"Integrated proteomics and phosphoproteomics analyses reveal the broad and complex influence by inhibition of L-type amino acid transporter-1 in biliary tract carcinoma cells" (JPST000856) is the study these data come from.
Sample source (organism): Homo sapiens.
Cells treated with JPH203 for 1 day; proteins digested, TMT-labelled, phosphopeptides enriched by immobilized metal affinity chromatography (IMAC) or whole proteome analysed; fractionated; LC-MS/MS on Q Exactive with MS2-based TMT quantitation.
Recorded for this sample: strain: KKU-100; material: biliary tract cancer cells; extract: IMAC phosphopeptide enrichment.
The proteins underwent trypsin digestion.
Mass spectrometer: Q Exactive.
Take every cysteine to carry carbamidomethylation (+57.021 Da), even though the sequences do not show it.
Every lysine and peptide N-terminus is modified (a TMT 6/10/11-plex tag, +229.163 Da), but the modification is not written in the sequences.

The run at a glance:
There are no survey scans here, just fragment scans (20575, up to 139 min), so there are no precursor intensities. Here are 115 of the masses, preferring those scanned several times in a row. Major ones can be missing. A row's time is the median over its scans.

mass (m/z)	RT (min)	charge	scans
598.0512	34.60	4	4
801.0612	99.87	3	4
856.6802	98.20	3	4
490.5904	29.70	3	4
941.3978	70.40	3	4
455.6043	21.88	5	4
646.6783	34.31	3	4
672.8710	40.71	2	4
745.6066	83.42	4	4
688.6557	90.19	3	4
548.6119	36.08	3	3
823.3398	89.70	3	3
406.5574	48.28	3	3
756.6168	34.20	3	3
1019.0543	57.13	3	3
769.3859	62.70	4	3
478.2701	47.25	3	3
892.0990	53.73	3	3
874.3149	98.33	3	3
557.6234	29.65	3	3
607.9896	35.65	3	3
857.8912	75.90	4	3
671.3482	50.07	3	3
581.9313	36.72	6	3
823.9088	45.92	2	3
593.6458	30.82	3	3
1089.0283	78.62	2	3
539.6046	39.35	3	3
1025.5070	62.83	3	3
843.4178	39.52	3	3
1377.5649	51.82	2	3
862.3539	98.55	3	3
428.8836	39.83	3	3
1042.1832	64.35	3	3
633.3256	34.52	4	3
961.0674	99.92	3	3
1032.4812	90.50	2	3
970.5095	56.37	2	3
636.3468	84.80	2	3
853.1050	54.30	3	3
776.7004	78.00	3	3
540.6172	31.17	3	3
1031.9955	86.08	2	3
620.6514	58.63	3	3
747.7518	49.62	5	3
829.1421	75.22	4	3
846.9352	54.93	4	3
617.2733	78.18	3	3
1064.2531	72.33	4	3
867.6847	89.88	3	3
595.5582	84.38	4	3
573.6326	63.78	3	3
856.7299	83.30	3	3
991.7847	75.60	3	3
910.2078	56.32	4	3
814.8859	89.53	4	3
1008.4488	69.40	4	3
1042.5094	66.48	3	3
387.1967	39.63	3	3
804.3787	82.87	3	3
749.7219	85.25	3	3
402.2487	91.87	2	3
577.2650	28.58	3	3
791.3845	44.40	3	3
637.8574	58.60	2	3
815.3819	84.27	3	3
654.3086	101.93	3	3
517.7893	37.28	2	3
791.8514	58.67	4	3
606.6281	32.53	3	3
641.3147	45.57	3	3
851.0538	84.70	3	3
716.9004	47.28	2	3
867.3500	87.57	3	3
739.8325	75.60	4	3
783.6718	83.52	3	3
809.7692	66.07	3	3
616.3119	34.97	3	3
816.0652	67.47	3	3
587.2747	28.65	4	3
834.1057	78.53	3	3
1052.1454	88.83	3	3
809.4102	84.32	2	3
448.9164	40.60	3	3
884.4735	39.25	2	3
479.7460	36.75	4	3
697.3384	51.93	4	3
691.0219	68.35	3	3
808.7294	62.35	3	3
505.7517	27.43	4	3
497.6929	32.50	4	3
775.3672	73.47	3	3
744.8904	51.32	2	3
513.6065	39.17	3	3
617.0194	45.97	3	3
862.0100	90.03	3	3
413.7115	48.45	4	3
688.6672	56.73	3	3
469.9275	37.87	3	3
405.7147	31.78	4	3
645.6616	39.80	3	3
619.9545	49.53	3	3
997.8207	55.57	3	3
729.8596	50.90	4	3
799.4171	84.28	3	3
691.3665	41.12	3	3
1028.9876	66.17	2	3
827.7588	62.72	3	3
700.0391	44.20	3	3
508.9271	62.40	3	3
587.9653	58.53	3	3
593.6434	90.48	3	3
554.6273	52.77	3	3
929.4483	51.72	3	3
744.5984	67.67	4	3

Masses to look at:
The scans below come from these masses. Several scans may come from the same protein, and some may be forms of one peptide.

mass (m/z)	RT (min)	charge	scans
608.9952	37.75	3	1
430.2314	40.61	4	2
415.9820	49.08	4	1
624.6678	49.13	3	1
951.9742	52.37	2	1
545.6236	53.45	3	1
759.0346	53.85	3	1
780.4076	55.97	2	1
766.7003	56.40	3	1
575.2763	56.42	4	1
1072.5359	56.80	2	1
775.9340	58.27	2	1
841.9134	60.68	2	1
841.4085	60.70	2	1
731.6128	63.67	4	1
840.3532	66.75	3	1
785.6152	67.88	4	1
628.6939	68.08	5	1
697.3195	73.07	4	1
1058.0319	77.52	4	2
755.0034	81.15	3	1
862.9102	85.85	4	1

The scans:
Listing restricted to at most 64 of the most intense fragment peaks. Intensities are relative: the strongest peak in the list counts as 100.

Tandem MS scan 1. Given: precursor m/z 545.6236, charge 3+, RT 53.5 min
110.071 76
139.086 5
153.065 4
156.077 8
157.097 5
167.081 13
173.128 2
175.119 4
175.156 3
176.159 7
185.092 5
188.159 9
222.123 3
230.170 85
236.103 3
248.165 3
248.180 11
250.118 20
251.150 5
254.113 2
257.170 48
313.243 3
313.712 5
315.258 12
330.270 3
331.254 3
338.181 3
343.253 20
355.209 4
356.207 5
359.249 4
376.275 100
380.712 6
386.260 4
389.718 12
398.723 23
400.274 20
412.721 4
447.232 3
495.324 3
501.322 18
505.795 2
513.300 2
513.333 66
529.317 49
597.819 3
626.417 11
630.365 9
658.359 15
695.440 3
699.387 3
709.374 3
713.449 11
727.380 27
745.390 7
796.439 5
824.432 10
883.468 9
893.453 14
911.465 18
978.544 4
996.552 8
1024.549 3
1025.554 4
Candidates, best first: {"LGEES(+79.97)PSLHK": 0.90, "LGEESPS(+79.97)LHK": 0.05}
Interpreted peaks, assuming the first:
376.28: y1
513.33: y2
257.17: y2^2+
626.42: y3
313.71: y3^2+
713.45: y4
343.25: b1
400.27: b2
529.32: b3
658.36: b4
359.25: y1-NH3
495.32: y2-H2O
695.44: y4-H2O
597.82: y9-H3PO4^2+
727.38: b5-H3PO4
824.43: b6-H3PO4
911.47: b7-H3PO4
1024.55: b8-H3PO4
315.26: a1
501.32: a3
630.37: a4
157.10: int(PS-CO)
167.08: int(PS-H2O)
185.09: int(PS)
251.15: int(LH)
338.18: int(SLH)
110.07: H immonium
230.17: cleaved tag
1025.55: b8-H3PO4 isotope

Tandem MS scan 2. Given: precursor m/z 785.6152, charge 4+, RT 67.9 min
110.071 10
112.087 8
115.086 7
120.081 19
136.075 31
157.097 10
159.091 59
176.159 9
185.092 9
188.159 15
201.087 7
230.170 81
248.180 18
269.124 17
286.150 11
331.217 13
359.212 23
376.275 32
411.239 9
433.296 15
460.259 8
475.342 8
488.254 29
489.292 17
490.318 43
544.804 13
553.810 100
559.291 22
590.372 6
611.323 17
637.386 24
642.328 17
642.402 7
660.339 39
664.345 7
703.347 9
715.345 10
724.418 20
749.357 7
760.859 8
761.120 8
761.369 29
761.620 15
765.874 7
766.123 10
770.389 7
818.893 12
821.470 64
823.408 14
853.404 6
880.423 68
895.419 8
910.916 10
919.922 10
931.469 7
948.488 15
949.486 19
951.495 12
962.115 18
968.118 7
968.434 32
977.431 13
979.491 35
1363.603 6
Candidates, best first: {"EEATYGVWAERDS(+79.97)DDERPSFGGK": 0.99}
Interpreted peaks:
376.28: y1
433.30: y2
490.32: y3
637.39: y4
724.42: y5
821.47: y6
411.24: y6^2+
489.29: y7^2+
553.81: y8^2+
611.32: y9^2+
359.21: b1
488.25: b2
559.29: b3
660.34: b4
823.41: b5
880.42: b6
979.49: b7
818.89: b12^2+
544.80: y8-H2O^2+
703.35: y11-H3PO4^2+
760.86: y12-H3PO4^2+
642.33: b4-H2O
853.40: b13-H3PO4^2+
910.92: b14-H3PO4^2+
968.43: b15-H3PO4^2+
331.22: a1
460.26: a2
951.50: a7
761.12: p-H3PO4^4+
157.10: int(GV)
185.09: int(PS)
201.09: int(EA)
286.15: int(ER)
112.09: R-NH3 immonium
120.08: F immonium
136.08: Y immonium
159.09: W immonium
230.17: cleaved tag

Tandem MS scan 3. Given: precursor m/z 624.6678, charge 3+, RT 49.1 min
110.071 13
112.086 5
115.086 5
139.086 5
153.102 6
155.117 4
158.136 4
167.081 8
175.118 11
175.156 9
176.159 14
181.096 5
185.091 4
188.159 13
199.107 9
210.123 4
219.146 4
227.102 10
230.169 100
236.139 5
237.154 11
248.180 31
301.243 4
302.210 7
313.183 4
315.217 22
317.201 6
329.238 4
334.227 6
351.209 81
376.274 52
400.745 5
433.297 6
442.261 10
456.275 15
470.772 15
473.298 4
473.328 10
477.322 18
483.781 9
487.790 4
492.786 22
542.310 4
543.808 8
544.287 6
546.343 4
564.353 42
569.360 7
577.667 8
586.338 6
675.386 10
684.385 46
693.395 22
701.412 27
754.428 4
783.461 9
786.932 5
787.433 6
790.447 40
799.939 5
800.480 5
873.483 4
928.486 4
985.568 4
Candidates, best first: {"SRLDVT(+79.97)TPESTK": 0.50, "SRLDVTT(+79.97)PESTK": 0.45}
Interpreted peaks, assuming the first:
376.27: y1
477.32: y2
564.35: y3
693.40: y4
790.45: y5
317.20: b1
473.30: b2
237.15: b2^2+
701.41: b4
351.21: b4^2+
800.48: b5
400.75: b5^2+
546.34: y3-H2O
675.39: y4-H2O
873.48: y6-H2O
456.28: b2-NH3
569.36: b3-NH3
684.39: b4-NH3
783.46: b5-NH3
442.26: b6-H3PO4^2+
492.79: b7-H3PO4^2+
181.10: int(TP-H2O)
199.11: int(TP)
227.10: int(PE)
112.09: R-NH3 immonium
230.17: cleaved tag

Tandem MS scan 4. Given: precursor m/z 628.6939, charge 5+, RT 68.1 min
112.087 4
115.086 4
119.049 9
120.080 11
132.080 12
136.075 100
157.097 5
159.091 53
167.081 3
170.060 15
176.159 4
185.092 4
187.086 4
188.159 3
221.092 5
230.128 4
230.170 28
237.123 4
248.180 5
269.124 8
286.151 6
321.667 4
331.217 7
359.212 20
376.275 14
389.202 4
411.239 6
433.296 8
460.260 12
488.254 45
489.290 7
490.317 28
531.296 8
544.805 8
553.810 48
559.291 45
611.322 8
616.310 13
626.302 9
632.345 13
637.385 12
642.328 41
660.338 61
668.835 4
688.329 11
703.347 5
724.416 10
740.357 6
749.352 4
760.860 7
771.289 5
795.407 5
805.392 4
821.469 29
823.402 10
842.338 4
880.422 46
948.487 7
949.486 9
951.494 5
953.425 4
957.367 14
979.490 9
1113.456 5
The same neutral mass as scan 2, at another charge and at about the same time. The peaks in common include scan 2's y3, y4, y5, y6, y6^2+, y7^2+, y8^2+ and y9^2+.
Candidates, best first: {"EEATYGVWAERDS(+79.97)DDERPSFGGK": 0.99}
Interpreted peaks:
376.28: y1
433.30: y2
490.32: y3
637.39: y4
724.42: y5
821.47: y6
411.24: y6^2+
489.29: y7^2+
553.81: y8^2+
611.32: y9^2+
668.84: y10^2+
359.21: b1
488.25: b2
559.29: b3
660.34: b4
823.40: b5
880.42: b6
979.49: b7
544.81: y8-H2O^2+
703.35: y11-H3PO4^2+
760.86: y12-H3PO4^2+
642.33: b4-H2O
805.39: b5-H2O
331.22: a1
460.26: a2
531.30: a3
632.35: a4
795.41: a5
951.49: a7
157.10: int(GV)
167.08: int(PS-H2O)
185.09: int(PS)
221.09: int(YG)
286.15: int(ER)
112.09: R-NH3 immonium
120.08: F immonium
136.08: Y immonium
159.09: W immonium
230.17: cleaved tag

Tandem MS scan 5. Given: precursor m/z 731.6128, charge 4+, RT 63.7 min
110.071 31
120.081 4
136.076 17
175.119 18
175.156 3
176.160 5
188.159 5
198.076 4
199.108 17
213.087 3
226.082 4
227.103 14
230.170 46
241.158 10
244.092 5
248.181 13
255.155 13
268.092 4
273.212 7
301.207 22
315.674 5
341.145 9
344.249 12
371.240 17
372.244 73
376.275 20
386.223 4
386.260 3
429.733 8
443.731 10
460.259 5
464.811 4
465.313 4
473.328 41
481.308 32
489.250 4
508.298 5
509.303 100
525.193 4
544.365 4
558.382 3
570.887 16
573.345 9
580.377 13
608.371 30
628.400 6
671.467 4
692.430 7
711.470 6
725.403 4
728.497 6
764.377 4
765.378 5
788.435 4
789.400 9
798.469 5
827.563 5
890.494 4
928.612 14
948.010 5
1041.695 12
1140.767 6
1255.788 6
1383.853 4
Candidates, best first: {"AAHVPENS(+79.97)DT(+79.97)EQDVLTVKPVR": 0.99}
Interpreted peaks:
175.12: y1
371.24: y3
728.50: y4
827.56: y5
928.61: y6
464.81: y6^2+
1041.70: y7
1140.77: y8
570.89: y8^2+
1255.79: y9
628.40: y9^2+
1383.85: y10
692.43: y10^2+
301.21: b1
372.24: b2
509.30: b3
255.16: b3^2+
608.37: b4
711.47: y4-NH3
798.47: y12-H3PO4^2+
273.21: a1
344.25: a2
481.31: a3
580.38: a4
199.11: int(PE-CO)
226.08: int(EN-H2O)
227.10: int(PE)
244.09: int(EN)
341.15: int(PEN)
558.38: int(TVK)
671.47: int(LTVK)
110.07: H immonium
230.17: cleaved tag
465.31: y6^2+ isotope

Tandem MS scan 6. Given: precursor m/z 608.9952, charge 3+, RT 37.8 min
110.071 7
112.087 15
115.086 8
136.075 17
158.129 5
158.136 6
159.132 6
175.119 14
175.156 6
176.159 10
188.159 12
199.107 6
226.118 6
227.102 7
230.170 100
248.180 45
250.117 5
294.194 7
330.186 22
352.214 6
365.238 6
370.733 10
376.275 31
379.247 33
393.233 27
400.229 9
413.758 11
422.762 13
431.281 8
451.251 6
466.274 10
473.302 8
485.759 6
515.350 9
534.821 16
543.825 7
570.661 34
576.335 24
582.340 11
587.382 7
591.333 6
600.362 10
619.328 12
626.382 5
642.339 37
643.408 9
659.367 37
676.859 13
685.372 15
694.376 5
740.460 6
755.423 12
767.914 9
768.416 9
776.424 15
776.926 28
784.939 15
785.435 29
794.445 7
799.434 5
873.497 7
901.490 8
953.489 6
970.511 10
Candidates, best first: {"SRADLES(+79.97)PQRK": 0.99}
Interpreted peaks:
376.28: y1
379.25: y4^2+
473.30: b2
659.37: b4
330.19: b4^2+
901.49: b6
451.25: b6^2+
515.35: y2-NH3
643.41: y3-NH3
740.46: y4-NH3
370.73: y4-NH3^2+
413.76: y5-H3PO4^2+
534.82: y7-H3PO4^2+
642.34: b4-NH3
755.42: b5-NH3
970.51: b7-H3PO4
485.76: b7-H3PO4^2+
873.50: a6
576.34: p-H3PO4^3+
112.09: R-NH3 immonium
230.17: cleaved tag

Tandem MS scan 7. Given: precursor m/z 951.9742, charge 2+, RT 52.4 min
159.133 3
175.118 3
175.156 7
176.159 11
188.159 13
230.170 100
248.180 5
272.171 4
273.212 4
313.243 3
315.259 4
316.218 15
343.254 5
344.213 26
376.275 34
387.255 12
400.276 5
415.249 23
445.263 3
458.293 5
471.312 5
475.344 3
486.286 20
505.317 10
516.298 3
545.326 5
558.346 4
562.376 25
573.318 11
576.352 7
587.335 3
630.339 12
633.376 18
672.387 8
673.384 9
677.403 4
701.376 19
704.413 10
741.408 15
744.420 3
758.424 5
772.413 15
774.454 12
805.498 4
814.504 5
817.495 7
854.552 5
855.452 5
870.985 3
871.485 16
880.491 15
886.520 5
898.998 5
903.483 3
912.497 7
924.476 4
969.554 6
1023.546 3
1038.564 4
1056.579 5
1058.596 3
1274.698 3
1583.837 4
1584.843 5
Candidates, best first: {"NAASGAAM(+15.99)S(+79.97)LAGAEK": 0.99}
Interpreted peaks:
376.28: y1
505.32: y2
576.35: y3
633.38: y4
704.41: y5
817.50: y6
344.21: b1
415.25: b2
486.29: b3
573.32: b4
630.34: b5
701.38: b6
772.41: b7
558.35: y3-H2O
886.52: y7-H3PO4
855.45: b8-CH4SO
316.22: a1
387.26: a2
458.29: a3
545.33: a4
673.38: a6
744.42: a7
230.17: cleaved tag

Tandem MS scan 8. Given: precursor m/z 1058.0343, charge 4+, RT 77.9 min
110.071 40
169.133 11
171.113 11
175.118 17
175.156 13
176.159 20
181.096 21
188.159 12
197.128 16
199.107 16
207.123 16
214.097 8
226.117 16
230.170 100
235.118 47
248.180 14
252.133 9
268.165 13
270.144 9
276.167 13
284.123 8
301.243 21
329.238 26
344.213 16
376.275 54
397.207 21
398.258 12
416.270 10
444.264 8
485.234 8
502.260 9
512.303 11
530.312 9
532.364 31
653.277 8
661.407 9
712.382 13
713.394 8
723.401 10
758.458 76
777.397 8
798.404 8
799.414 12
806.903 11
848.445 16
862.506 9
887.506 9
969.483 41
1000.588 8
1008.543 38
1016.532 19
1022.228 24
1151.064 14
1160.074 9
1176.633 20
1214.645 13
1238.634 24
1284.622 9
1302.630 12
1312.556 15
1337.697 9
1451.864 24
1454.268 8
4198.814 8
Candidates, best first: {"VSNAES(+79.97)ST(+79.97)PKEEPSSIEDRDPQILLEPEGVK picked at isotope +1": 0.30, "VSNAES(+79.97)S(+79.97)TPKEEPSSIEDRDPQILLEPEGVK picked at isotope +1": 0.10, "VSNAESS(+79.97)T(+79.97)PKEEPSSIEDRDPQILLEPEGVK picked at isotope +1": 0.10, "VSNAES(+79.97)STPKEEPS(+79.97)SIEDRDPQILLEPEGVK picked at isotope +1": 0.10}
Interpreted peaks, assuming the first:
376.28: y1
532.36: y3
661.41: y4
758.46: y5
887.51: y6
1000.59: y7
1451.86: y11
329.24: b1
416.27: b2
530.31: b3
398.26: b2-H2O
512.30: b3-H2O
712.38: b5-H2O
799.41: b6-H3PO4
301.24: a1
284.12: int(PEG)
230.17: cleaved tag

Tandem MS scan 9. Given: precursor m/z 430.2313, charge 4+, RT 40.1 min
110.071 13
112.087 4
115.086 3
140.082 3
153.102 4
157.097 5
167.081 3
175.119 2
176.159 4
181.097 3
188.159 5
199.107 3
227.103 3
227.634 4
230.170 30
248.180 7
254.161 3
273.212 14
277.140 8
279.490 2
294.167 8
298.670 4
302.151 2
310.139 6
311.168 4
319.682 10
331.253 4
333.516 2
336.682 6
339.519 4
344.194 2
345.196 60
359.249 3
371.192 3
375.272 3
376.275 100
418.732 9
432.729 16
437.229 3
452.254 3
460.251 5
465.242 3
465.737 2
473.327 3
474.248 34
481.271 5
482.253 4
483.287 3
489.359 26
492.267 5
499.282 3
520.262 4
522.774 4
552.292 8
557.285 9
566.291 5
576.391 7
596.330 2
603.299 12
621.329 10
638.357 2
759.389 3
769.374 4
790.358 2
Candidates, best first: {"DHRPET(+79.97)PSIK": 0.99}
Interpreted peaks:
376.28: y1
489.36: y2
576.39: y3
345.20: b1
482.25: b2
638.36: b3
319.68: b3^2+
432.73: b5^2+
359.25: y1-NH3
418.73: y5-H2O^2+
621.33: b3-NH3
311.17: b3-NH3^2+
474.25: b6-H3PO4^2+
522.77: b7-H3PO4^2+
566.29: b8-H3PO4^2+
199.11: int(PE-CO)
227.10: int(PE)
254.16: int(RP)
294.17: int(HR)
520.26: int(HRPE)
110.07: H immonium
112.09: R-NH3 immonium
230.17: cleaved tag

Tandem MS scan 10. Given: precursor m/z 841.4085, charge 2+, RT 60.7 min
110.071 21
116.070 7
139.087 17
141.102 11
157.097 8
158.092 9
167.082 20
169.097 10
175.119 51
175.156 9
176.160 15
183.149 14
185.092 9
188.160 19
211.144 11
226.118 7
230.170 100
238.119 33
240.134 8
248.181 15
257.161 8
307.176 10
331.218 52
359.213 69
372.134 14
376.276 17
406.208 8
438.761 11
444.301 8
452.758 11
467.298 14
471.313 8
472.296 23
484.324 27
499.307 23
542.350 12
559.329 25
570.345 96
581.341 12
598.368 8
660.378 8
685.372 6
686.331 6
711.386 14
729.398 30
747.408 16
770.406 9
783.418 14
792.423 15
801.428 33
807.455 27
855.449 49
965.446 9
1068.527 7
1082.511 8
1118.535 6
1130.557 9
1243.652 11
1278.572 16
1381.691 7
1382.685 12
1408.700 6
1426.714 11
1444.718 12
Candidates, best first: {"ELSTS(+79.97)PCNPIVR": 0.90}
Interpreted peaks:
175.12: y1
484.32: y4
598.37: y5
855.45: y7
359.21: b1
472.30: b2
559.33: b3
660.38: b4
158.09: y1-NH3
257.16: y2-NH3
467.30: y4-NH3
581.34: y5-NH3
729.40: b5-H3PO4
331.22: a1
444.30: a2
792.42: p-H3PO4^2+
372.13: int(PCN)
230.17: cleaved tag

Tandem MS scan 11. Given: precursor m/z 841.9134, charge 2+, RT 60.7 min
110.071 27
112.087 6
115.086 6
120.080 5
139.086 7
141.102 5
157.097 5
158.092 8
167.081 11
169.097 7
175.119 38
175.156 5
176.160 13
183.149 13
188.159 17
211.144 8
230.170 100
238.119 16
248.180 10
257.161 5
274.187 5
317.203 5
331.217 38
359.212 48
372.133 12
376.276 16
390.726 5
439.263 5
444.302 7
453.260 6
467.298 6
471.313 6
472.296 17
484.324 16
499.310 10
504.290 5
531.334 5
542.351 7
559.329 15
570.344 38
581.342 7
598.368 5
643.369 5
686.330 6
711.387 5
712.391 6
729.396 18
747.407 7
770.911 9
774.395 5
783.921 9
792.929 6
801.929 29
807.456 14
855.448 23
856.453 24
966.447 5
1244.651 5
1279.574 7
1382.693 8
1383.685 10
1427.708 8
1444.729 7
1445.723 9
Candidates, best first: {"ELSTS(+79.97)PCNPIVR picked at isotope +1": 0.80, "ELST(+79.97)SPCNPIVR picked at isotope +1": 0.15}
Interpreted peaks, assuming the first:
175.12: y1
274.19: y2
484.32: y4
598.37: y5
855.45: y7
359.21: b1
472.30: b2
559.33: b3
158.09: y1-NH3
257.16: y2-NH3
467.30: y4-NH3
581.34: y5-NH3
729.40: b5-H3PO4
331.22: a1
444.30: a2
531.33: a3
372.13: int(PCN)
112.09: R-NH3 immonium
230.17: cleaved tag
856.45: y7 isotope

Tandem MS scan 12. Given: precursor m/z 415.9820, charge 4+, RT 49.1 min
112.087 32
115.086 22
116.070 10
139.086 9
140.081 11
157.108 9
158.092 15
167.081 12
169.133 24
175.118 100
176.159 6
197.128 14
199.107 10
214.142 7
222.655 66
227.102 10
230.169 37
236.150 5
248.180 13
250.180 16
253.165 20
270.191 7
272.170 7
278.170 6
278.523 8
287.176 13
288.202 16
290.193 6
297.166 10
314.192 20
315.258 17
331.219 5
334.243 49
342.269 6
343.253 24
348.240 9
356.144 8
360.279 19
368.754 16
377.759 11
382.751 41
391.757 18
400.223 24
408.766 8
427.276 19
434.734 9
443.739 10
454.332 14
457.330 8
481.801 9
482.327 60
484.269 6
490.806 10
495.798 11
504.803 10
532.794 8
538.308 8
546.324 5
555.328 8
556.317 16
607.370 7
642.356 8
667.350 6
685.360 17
Candidates, best first: {"LRPVS(+79.97)PEEIRR": 0.99}
Interpreted peaks:
175.12: y1
331.22: y2
222.66: y3^2+
287.18: y4^2+
400.22: y6^2+
343.25: b1
250.18: b2^2+
348.24: b4^2+
157.11: y1-H2O
158.09: y1-NH3
314.19: y2-NH3
427.28: y3-NH3
214.14: y3-NH3^2+
556.32: y4-NH3
278.17: y4-H2O^2+
685.36: y5-NH3
434.73: y7-H3PO4^2+
484.27: y8-H3PO4^2+
532.79: y9-H3PO4^2+
482.33: b2-NH3
290.19: b3-NH3^2+
382.75: b5-H3PO4^2+
495.80: b7-H3PO4^2+
315.26: a1
169.13: int(PV-CO)
197.13: int(PV)
199.11: int(PE-CO)
227.10: int(PE)
270.19: int(IR)
356.14: int(PEE)
112.09: R-NH3 immonium
230.17: cleaved tag

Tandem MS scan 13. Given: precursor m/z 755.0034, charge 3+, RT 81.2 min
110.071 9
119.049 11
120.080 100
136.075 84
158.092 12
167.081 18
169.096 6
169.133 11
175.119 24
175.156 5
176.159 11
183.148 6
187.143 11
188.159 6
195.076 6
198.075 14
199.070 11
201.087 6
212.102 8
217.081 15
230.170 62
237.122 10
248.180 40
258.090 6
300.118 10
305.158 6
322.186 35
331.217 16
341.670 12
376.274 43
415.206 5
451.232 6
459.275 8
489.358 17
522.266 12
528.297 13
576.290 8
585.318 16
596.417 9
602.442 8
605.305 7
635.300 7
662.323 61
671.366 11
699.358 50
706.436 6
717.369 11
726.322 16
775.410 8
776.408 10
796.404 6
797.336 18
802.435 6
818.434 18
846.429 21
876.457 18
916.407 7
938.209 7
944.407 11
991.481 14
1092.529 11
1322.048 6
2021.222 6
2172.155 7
Candidates, best first: {"TQS(+79.97)GNFYTDTLGM(+15.99)AEFR": 0.99}
Interpreted peaks:
175.12: y1
322.19: y2
451.23: y3
522.27: y4
726.32: y6
331.22: b1
459.28: b2
797.34: b5
944.41: b6
158.09: y1-NH3
305.16: y2-NH3
605.31: y5-CH4SO
662.32: y6-CH4SO
775.41: y7-CH4SO
876.46: y8-CH4SO
991.48: y9-CH4SO
1092.53: y10-CH4SO
528.30: b3-H3PO4
585.32: b4-H3PO4
699.36: b5-H3PO4
846.43: b6-H3PO4
916.41: a6
199.07: int(TD-H2O)
201.09: int(AE)
217.08: int(TD)
120.08: F immonium
136.08: Y immonium
230.17: cleaved tag

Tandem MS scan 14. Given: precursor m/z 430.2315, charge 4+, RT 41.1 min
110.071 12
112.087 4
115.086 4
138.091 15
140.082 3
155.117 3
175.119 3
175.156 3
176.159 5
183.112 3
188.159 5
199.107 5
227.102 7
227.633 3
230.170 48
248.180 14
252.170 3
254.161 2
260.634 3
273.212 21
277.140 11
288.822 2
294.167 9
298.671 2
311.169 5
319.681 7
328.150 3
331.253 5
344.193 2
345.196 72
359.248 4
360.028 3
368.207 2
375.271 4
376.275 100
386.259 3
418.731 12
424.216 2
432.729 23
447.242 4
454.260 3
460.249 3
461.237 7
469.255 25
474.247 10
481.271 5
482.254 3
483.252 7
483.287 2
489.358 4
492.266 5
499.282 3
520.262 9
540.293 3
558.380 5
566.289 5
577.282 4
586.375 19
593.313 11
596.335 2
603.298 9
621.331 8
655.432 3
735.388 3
The same precursor as scan 9. Recurring here: that scan's b1, b2, b3^2+, b5^2+, y1 and y2.
Candidates, best first: {"DHRPET(+79.97)PSIK": 0.60, "DHRPETPS(+79.97)IK": 0.35}
Interpreted peaks, assuming the first:
376.28: y1
489.36: y2
345.20: b1
482.25: b2
319.68: b3^2+
368.21: b4^2+
432.73: b5^2+
288.82: b5^3+
359.25: y1-NH3
558.38: y3-H2O
655.43: y4-H2O
418.73: y5-H2O^2+
483.25: y6-H2O^2+
621.33: b3-NH3
311.17: b3-NH3^2+
424.22: b5-NH3^2+
474.25: b6-H3PO4^2+
566.29: b8-H3PO4^2+
454.26: a2
199.11: int(PE-CO)
227.10: int(PE)
254.16: int(RP)
294.17: int(HR)
520.26: int(HRPE)
110.07: H immonium
112.09: R-NH3 immonium
230.17: cleaved tag

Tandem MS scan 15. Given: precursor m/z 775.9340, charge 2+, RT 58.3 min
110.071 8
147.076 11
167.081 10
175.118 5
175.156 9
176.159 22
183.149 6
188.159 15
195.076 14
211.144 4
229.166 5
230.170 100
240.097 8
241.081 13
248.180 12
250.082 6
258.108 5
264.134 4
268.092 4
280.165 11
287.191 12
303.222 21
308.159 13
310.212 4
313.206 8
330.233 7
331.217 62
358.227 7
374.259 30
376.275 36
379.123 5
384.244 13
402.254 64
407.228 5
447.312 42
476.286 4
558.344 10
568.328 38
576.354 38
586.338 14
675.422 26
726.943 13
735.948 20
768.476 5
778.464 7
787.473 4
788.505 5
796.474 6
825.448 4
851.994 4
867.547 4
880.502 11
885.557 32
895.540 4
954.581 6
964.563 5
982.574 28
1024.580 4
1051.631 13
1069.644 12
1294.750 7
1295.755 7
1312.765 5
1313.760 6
Candidates, best first: {"TAPS(+79.97)PLVEAK": 0.99}
Interpreted peaks:
376.28: y1
447.31: y2
576.35: y3
675.42: y4
788.51: y5
885.56: y6
331.22: b1
402.25: b2
558.34: y3-H2O
867.55: y6-H2O
954.58: y7-H3PO4
1051.63: y8-H3PO4
384.24: b2-H2O
568.33: b4-H3PO4
778.46: b6-H3PO4
303.22: a1
374.26: a2
726.94: p-H3PO4^2+
183.15: int(PL-CO)
211.14: int(PL)
310.21: int(PLV)
230.17: cleaved tag

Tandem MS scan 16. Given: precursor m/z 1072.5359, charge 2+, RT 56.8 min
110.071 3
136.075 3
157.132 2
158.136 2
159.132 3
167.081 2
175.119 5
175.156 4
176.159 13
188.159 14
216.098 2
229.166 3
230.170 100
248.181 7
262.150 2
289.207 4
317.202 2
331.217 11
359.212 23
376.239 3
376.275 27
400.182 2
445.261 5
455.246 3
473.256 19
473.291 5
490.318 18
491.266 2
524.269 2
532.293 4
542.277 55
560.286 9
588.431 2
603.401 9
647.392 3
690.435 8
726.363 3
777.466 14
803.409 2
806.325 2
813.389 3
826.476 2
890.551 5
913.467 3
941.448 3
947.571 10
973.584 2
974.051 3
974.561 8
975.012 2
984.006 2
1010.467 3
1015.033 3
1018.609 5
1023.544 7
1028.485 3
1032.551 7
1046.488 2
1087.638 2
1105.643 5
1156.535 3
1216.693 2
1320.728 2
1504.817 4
Candidates, best first: {"ENS(+79.97)PSSQSAGLSSINK": 0.95}
Interpreted peaks:
376.28: y1
490.32: y2
603.40: y3
690.44: y4
777.47: y5
890.55: y6
947.57: y7
1018.61: y8
1105.64: y9
1320.73: y11
1504.82: y13
359.21: b1
473.26: b2
473.29: y2-NH3
1087.64: y9-H2O
455.25: b2-H2O
542.28: b3-H3PO4
726.36: b5-H3PO4
806.33: b5-H2O
813.39: b6-H3PO4
941.45: b7-H3PO4
1028.49: b8-H3PO4
1156.54: b10-H3PO4
331.22: a1
445.26: a2
1023.54: p-H3PO4^2+
216.10: int(SQ)
400.18: int(PSSQ)
230.17: cleaved tag

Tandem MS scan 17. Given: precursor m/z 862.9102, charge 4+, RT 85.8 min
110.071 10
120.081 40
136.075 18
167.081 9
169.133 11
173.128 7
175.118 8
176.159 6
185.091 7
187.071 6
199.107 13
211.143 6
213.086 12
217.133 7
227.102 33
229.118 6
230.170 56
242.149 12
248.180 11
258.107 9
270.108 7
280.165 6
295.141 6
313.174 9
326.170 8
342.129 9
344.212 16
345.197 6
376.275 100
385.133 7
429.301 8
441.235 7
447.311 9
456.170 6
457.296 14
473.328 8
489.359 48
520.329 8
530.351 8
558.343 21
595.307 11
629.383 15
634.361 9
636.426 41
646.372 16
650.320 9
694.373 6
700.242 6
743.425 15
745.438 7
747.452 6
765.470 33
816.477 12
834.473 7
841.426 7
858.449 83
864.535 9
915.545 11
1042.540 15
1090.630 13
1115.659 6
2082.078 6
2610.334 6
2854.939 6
Candidates, best first: {"NLTANDPSQEYVAS(+79.97)EGEEDPEVEFLK": 0.70, "NLTANDPSQEY(+79.97)VASEGEEDPEVEFLK": 0.30}
Interpreted peaks, assuming the first:
376.28: y1
489.36: y2
636.43: y3
765.47: y4
864.54: y5
1090.63: y7
344.21: b1
457.30: b2
558.34: b3
629.38: b4
743.43: b5
858.45: b6
1042.54: b8
747.45: y4-H2O
841.43: b6-NH3
429.30: a2
530.35: a3
167.08: int(PS-H2O)
185.09: int(PS)
187.07: int(EG)
199.11: int(PE-CO)
213.09: int(DP)
227.10: int(PE)
229.12: int(EV)
258.11: int(QE)
326.17: int(PEV)
342.13: int(EDP)
120.08: F immonium
136.08: Y immonium
230.17: cleaved tag

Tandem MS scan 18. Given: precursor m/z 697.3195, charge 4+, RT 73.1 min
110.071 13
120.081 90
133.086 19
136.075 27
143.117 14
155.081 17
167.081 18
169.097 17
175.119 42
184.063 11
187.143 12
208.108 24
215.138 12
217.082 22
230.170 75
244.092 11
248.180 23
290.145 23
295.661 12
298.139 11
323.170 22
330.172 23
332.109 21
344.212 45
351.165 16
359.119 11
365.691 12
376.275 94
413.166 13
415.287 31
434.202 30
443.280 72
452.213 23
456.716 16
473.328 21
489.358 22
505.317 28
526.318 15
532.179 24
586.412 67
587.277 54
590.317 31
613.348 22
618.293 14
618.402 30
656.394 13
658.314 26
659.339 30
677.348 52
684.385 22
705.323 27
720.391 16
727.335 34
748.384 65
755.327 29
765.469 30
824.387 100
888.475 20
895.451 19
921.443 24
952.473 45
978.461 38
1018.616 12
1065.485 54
Candidates, best first: {"NVM(+15.99)SAFGLTDDQVSGPPS(+79.97)APAEDR": 0.99}
Interpreted peaks:
175.12: y1
290.15: y2
587.28: y5
658.31: y6
344.21: b1
443.28: b2
590.32: b3
677.35: b4
748.38: b5
895.45: b6
952.47: b7
727.34: y7-H3PO4
824.39: y8-H3PO4
921.44: y9-H3PO4
978.46: y10-H3PO4
1065.49: y11-H3PO4
526.32: b3-CH4SO
613.35: b4-CH4SO
659.34: b4-H2O
684.39: b5-CH4SO
888.48: b7-CH4SO
415.29: a2
720.39: a5
155.08: int(GP)
169.10: int(AP)
187.14: int(LT-CO)
215.14: int(LT)
217.08: int(TD)
244.09: int(DQ)
298.14: int(PAE)
332.11: int(TDD)
359.12: int(DDQ)
413.17: int(PAED)
120.08: F immonium
230.17: cleaved tag

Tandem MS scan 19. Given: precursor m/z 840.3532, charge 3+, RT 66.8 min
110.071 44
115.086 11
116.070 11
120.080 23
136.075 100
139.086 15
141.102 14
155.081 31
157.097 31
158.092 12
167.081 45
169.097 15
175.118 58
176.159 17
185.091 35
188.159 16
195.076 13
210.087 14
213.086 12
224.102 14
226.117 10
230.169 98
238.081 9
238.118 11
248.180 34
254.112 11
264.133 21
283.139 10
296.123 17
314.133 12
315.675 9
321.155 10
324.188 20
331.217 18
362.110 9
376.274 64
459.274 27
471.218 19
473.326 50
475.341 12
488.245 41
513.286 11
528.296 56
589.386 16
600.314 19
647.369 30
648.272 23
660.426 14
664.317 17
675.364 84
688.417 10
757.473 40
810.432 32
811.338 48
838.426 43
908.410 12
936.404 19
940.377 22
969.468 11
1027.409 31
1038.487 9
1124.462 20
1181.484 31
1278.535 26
Candidates, best first: {"TQS(+79.97)FYMSSPGPSEYCPSER": 0.99}
Interpreted peaks:
175.12: y1
488.25: y4
648.27: y5
811.34: y6
940.38: y7
1027.41: y8
1124.46: y9
1181.48: y10
1278.54: y11
331.22: b1
459.27: b2
936.40: b5
158.09: y1-NH3
471.22: y4-NH3
528.30: b3-H3PO4
675.36: b4-H3PO4
838.43: b5-H3PO4
969.47: b6-H3PO4
908.41: a5
155.08: int(PG)
157.10: int(SP-CO)
167.08: int(SP-H2O)
185.09: int(SP)
296.12: int(PSE-H2O)
314.13: int(PSE)
120.08: F immonium
136.08: Y immonium
230.17: cleaved tag

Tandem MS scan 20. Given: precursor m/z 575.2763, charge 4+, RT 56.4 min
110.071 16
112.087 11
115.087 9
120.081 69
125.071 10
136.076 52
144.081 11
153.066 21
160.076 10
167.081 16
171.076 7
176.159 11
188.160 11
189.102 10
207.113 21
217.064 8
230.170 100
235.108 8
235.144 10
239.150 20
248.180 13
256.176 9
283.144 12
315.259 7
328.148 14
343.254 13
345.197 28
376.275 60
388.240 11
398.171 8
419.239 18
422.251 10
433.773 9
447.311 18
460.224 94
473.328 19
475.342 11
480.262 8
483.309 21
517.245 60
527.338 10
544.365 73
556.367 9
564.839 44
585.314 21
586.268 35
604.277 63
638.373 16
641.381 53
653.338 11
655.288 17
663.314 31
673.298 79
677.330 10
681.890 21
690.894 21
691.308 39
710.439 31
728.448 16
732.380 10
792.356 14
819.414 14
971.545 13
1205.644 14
Candidates, best first: {"DDGSSM(+15.99)SFYVRPS(+79.97)PAK": 0.99}
Interpreted peaks:
376.28: y1
447.31: y2
544.37: y3
345.20: b1
460.22: b2
517.25: b3
604.28: b4
691.31: b5
527.34: y3-NH3
710.44: y5-H3PO4
433.77: y6-H3PO4^2+
483.31: y7-H3PO4^2+
564.84: y8-H3PO4^2+
638.37: y9-H3PO4^2+
681.89: y10-H3PO4^2+
586.27: b4-H2O
673.30: b5-H2O
663.31: a5
207.11: int(SF-CO)
235.11: int(SF)
256.18: int(VR)
398.17: int(SFY)
419.24: int(YVR)
112.09: R-NH3 immonium
120.08: F immonium
136.08: Y immonium
230.17: cleaved tag

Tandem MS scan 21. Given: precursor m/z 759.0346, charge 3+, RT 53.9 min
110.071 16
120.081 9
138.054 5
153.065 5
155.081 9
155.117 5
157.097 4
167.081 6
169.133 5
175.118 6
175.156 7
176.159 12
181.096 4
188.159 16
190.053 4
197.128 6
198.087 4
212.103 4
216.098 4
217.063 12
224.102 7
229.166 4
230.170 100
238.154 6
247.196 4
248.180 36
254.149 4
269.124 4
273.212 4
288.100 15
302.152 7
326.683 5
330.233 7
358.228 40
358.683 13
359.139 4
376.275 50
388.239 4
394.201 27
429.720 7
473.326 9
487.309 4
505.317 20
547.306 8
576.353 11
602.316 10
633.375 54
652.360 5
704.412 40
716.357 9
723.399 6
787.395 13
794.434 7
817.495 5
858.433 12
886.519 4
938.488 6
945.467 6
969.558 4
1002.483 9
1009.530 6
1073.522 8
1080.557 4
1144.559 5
Relative to scan 7, the neutral mass is about 372.15 Da heavier. The peaks in common include scan 7's y1, y2, y3, y4, y5 and y6. Moved by the same mass: scan 7's b1 to 716.36 (b4 here), b2 to 787.40 (b5 here), b3 to 858.43 (b6 here), b4 to 945.47 (b7 here), b5 to 1002.48 (b8 here).
Candidates, best first: {"QPM(+15.99)NAASGAAM(+15.99)S(+79.97)LAGAEK": 0.99}
Interpreted peaks:
376.28: y1
505.32: y2
576.35: y3
633.38: y4
704.41: y5
817.50: y6
358.23: b1
602.32: b3
716.36: b4
787.40: b5
858.43: b6
945.47: b7
1002.48: b8
1073.52: b9
1144.56: b10
487.31: y2-H2O
886.52: y7-H3PO4
652.36: b4-CH4SO
723.40: b5-CH4SO
794.43: b6-CH4SO
938.49: b8-CH4SO
1009.53: b9-CH4SO
1080.56: b10-CH4SO
330.23: a1
198.09: int(ASG-H2O)
216.10: int(ASG)
359.14: int(PM(+15.99)N)
230.17: cleaved tag

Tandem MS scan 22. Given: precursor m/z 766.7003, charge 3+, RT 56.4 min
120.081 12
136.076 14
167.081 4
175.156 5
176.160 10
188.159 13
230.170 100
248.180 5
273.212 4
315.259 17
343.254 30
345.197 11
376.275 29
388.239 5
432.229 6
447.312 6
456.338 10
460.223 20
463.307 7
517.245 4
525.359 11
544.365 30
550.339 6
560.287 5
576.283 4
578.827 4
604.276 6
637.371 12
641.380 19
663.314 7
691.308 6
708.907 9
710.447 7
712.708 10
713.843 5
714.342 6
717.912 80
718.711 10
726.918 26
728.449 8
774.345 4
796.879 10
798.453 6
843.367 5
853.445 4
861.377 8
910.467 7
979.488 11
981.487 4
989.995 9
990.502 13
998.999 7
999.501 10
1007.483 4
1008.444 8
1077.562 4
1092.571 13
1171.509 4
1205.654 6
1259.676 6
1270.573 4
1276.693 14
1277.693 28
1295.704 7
Candidates, best first: {"DDGSSM(+15.99)S(+79.97)FYVRPSPAK": 0.50, "DDGSSM(+15.99)SFY(+79.97)VRPSPAK": 0.35, "DDGSSM(+15.99)SFYVRPS(+79.97)PAK": 0.10}
Interpreted peaks, assuming the first:
376.28: y1
447.31: y2
544.37: y3
728.45: y5
345.20: b1
460.22: b2
517.25: b3
604.28: b4
691.31: b5
774.35: b6-CH4SO
432.23: a2
576.28: a4
663.31: a5
120.08: F immonium
136.08: Y immonium
230.17: cleaved tag

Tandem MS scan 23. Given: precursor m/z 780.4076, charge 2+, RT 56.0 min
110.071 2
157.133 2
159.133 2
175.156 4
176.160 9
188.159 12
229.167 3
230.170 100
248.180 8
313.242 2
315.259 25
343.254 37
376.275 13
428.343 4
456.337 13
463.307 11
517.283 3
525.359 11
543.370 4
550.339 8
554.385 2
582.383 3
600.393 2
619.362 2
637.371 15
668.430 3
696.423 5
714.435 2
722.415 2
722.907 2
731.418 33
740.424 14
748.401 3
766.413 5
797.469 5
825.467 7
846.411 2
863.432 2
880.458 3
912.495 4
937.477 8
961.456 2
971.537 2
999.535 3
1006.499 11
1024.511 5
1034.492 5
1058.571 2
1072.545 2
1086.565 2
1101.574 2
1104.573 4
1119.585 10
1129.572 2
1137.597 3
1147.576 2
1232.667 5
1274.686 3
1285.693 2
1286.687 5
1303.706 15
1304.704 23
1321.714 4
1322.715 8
Candidates, best first: {"LLS(+79.97)GNESSSK": 0.99}
Interpreted peaks:
376.28: y1
463.31: y2
550.34: y3
637.37: y4
766.41: y5
880.46: y6
937.48: y7
343.25: b1
456.34: b2
619.36: y4-H2O
748.40: y5-H2O
863.43: y6-NH3
1006.50: y8-H3PO4
1119.59: y9-H3PO4
525.36: b3-H3PO4
582.38: b4-H3PO4
696.42: b5-H3PO4
825.47: b6-H3PO4
912.50: b7-H3PO4
999.54: b8-H3PO4
1086.57: b9-H3PO4
315.26: a1
428.34: a2
731.42: p-H3PO4^2+
230.17: cleaved tag

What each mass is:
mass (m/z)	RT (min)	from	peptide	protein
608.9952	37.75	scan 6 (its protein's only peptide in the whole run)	SRADLES(+79.97)PQRK	KLF13 (rests on one peptide)
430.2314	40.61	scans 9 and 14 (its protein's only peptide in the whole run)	DHRPET(+79.97)PSIK	PSD3 (rests on one peptide)
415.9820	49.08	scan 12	LRPVS(+79.97)PEEIRR	SPIRE1
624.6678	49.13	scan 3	SRLDVT(+79.97)TPESTK (site uncertain)	a variant or close relative of SPIRE1
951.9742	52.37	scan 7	NAASGAAM(+15.99)S(+79.97)LAGAEK	SLC3A2
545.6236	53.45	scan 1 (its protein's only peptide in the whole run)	LGEES(+79.97)PSLHK (site uncertain)	DUS2 (rests on one peptide)
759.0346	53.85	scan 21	QPM(+15.99)NAASGAAM(+15.99)S(+79.97)LAGAEK	SLC3A2
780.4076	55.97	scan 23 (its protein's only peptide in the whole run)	LLS(+79.97)GNESSSK	FAM133A (rests on one peptide)
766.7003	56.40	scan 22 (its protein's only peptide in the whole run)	DDGSSM(+15.99)S(+79.97)FYVRPSPAK (site uncertain)	TERF2IP (rests on one peptide)
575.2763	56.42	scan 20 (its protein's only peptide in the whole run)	DDGSSM(+15.99)SFYVRPS(+79.97)PAK	TERF2IP (rests on one peptide)
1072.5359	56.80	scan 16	ENS(+79.97)PSSQSAGLSSINK	ZNF106
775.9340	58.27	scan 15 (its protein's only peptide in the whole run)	TAPS(+79.97)PLVEAK	DENND1A (rests on one peptide)
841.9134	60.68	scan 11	ELSTS(+79.97)PCNPIVR picked at isotope +1 (site uncertain)	ZNF106
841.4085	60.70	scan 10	ELSTS(+79.97)PCNPIVR	ZNF106
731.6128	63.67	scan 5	AAHVPENS(+79.97)DT(+79.97)EQDVLTVKPVR	ZNF106
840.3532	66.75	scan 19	TQS(+79.97)FYMSSPGPSEYCPSER	SPIRE1
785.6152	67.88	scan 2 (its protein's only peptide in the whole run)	EEATYGVWAERDS(+79.97)DDERPSFGGK	TFIP11 (rests on one peptide)
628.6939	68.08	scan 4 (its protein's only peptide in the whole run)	EEATYGVWAERDS(+79.97)DDERPSFGGK	TFIP11 (rests on one peptide)
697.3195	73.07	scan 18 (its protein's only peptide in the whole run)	NVM(+15.99)SAFGLTDDQVSGPPS(+79.97)APAEDR	TFG (rests on one peptide)
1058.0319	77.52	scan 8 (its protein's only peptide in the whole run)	VSNAES(+79.97)ST(+79.97)PKEEPSSIEDRDPQILLEPEGVK picked at isotope +1 (only a guess)	FRS2, if the peptide is right (rests on one peptide)
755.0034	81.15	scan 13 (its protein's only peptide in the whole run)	TQS(+79.97)GNFYTDTLGM(+15.99)AEFR	PPFIBP2 (rests on one peptide)
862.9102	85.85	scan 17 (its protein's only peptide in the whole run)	NLTANDPSQEYVAS(+79.97)EGEEDPEVEFLK (site uncertain)	CIR1 (rests on one peptide)

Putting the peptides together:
- Scans 3, 12 and 19: 3 peptides of Protein spire homolog 1 (SPIRE1, Q08AE8) or of its close relatives.
- Scans 5, 10, 11 and 16: 3 peptides of Zinc finger protein 106 (ZNF106, Q9H2Y7). These scans cover residues 637-648, 1277-1292 and 1363-1383 of its 1883 residues.
- Scans 7 and 21: 2 peptides of Amino acid transporter heavy chain SLC3A2 (SLC3A2, P08195). These scans cover residues 123-140 of its 630 residues.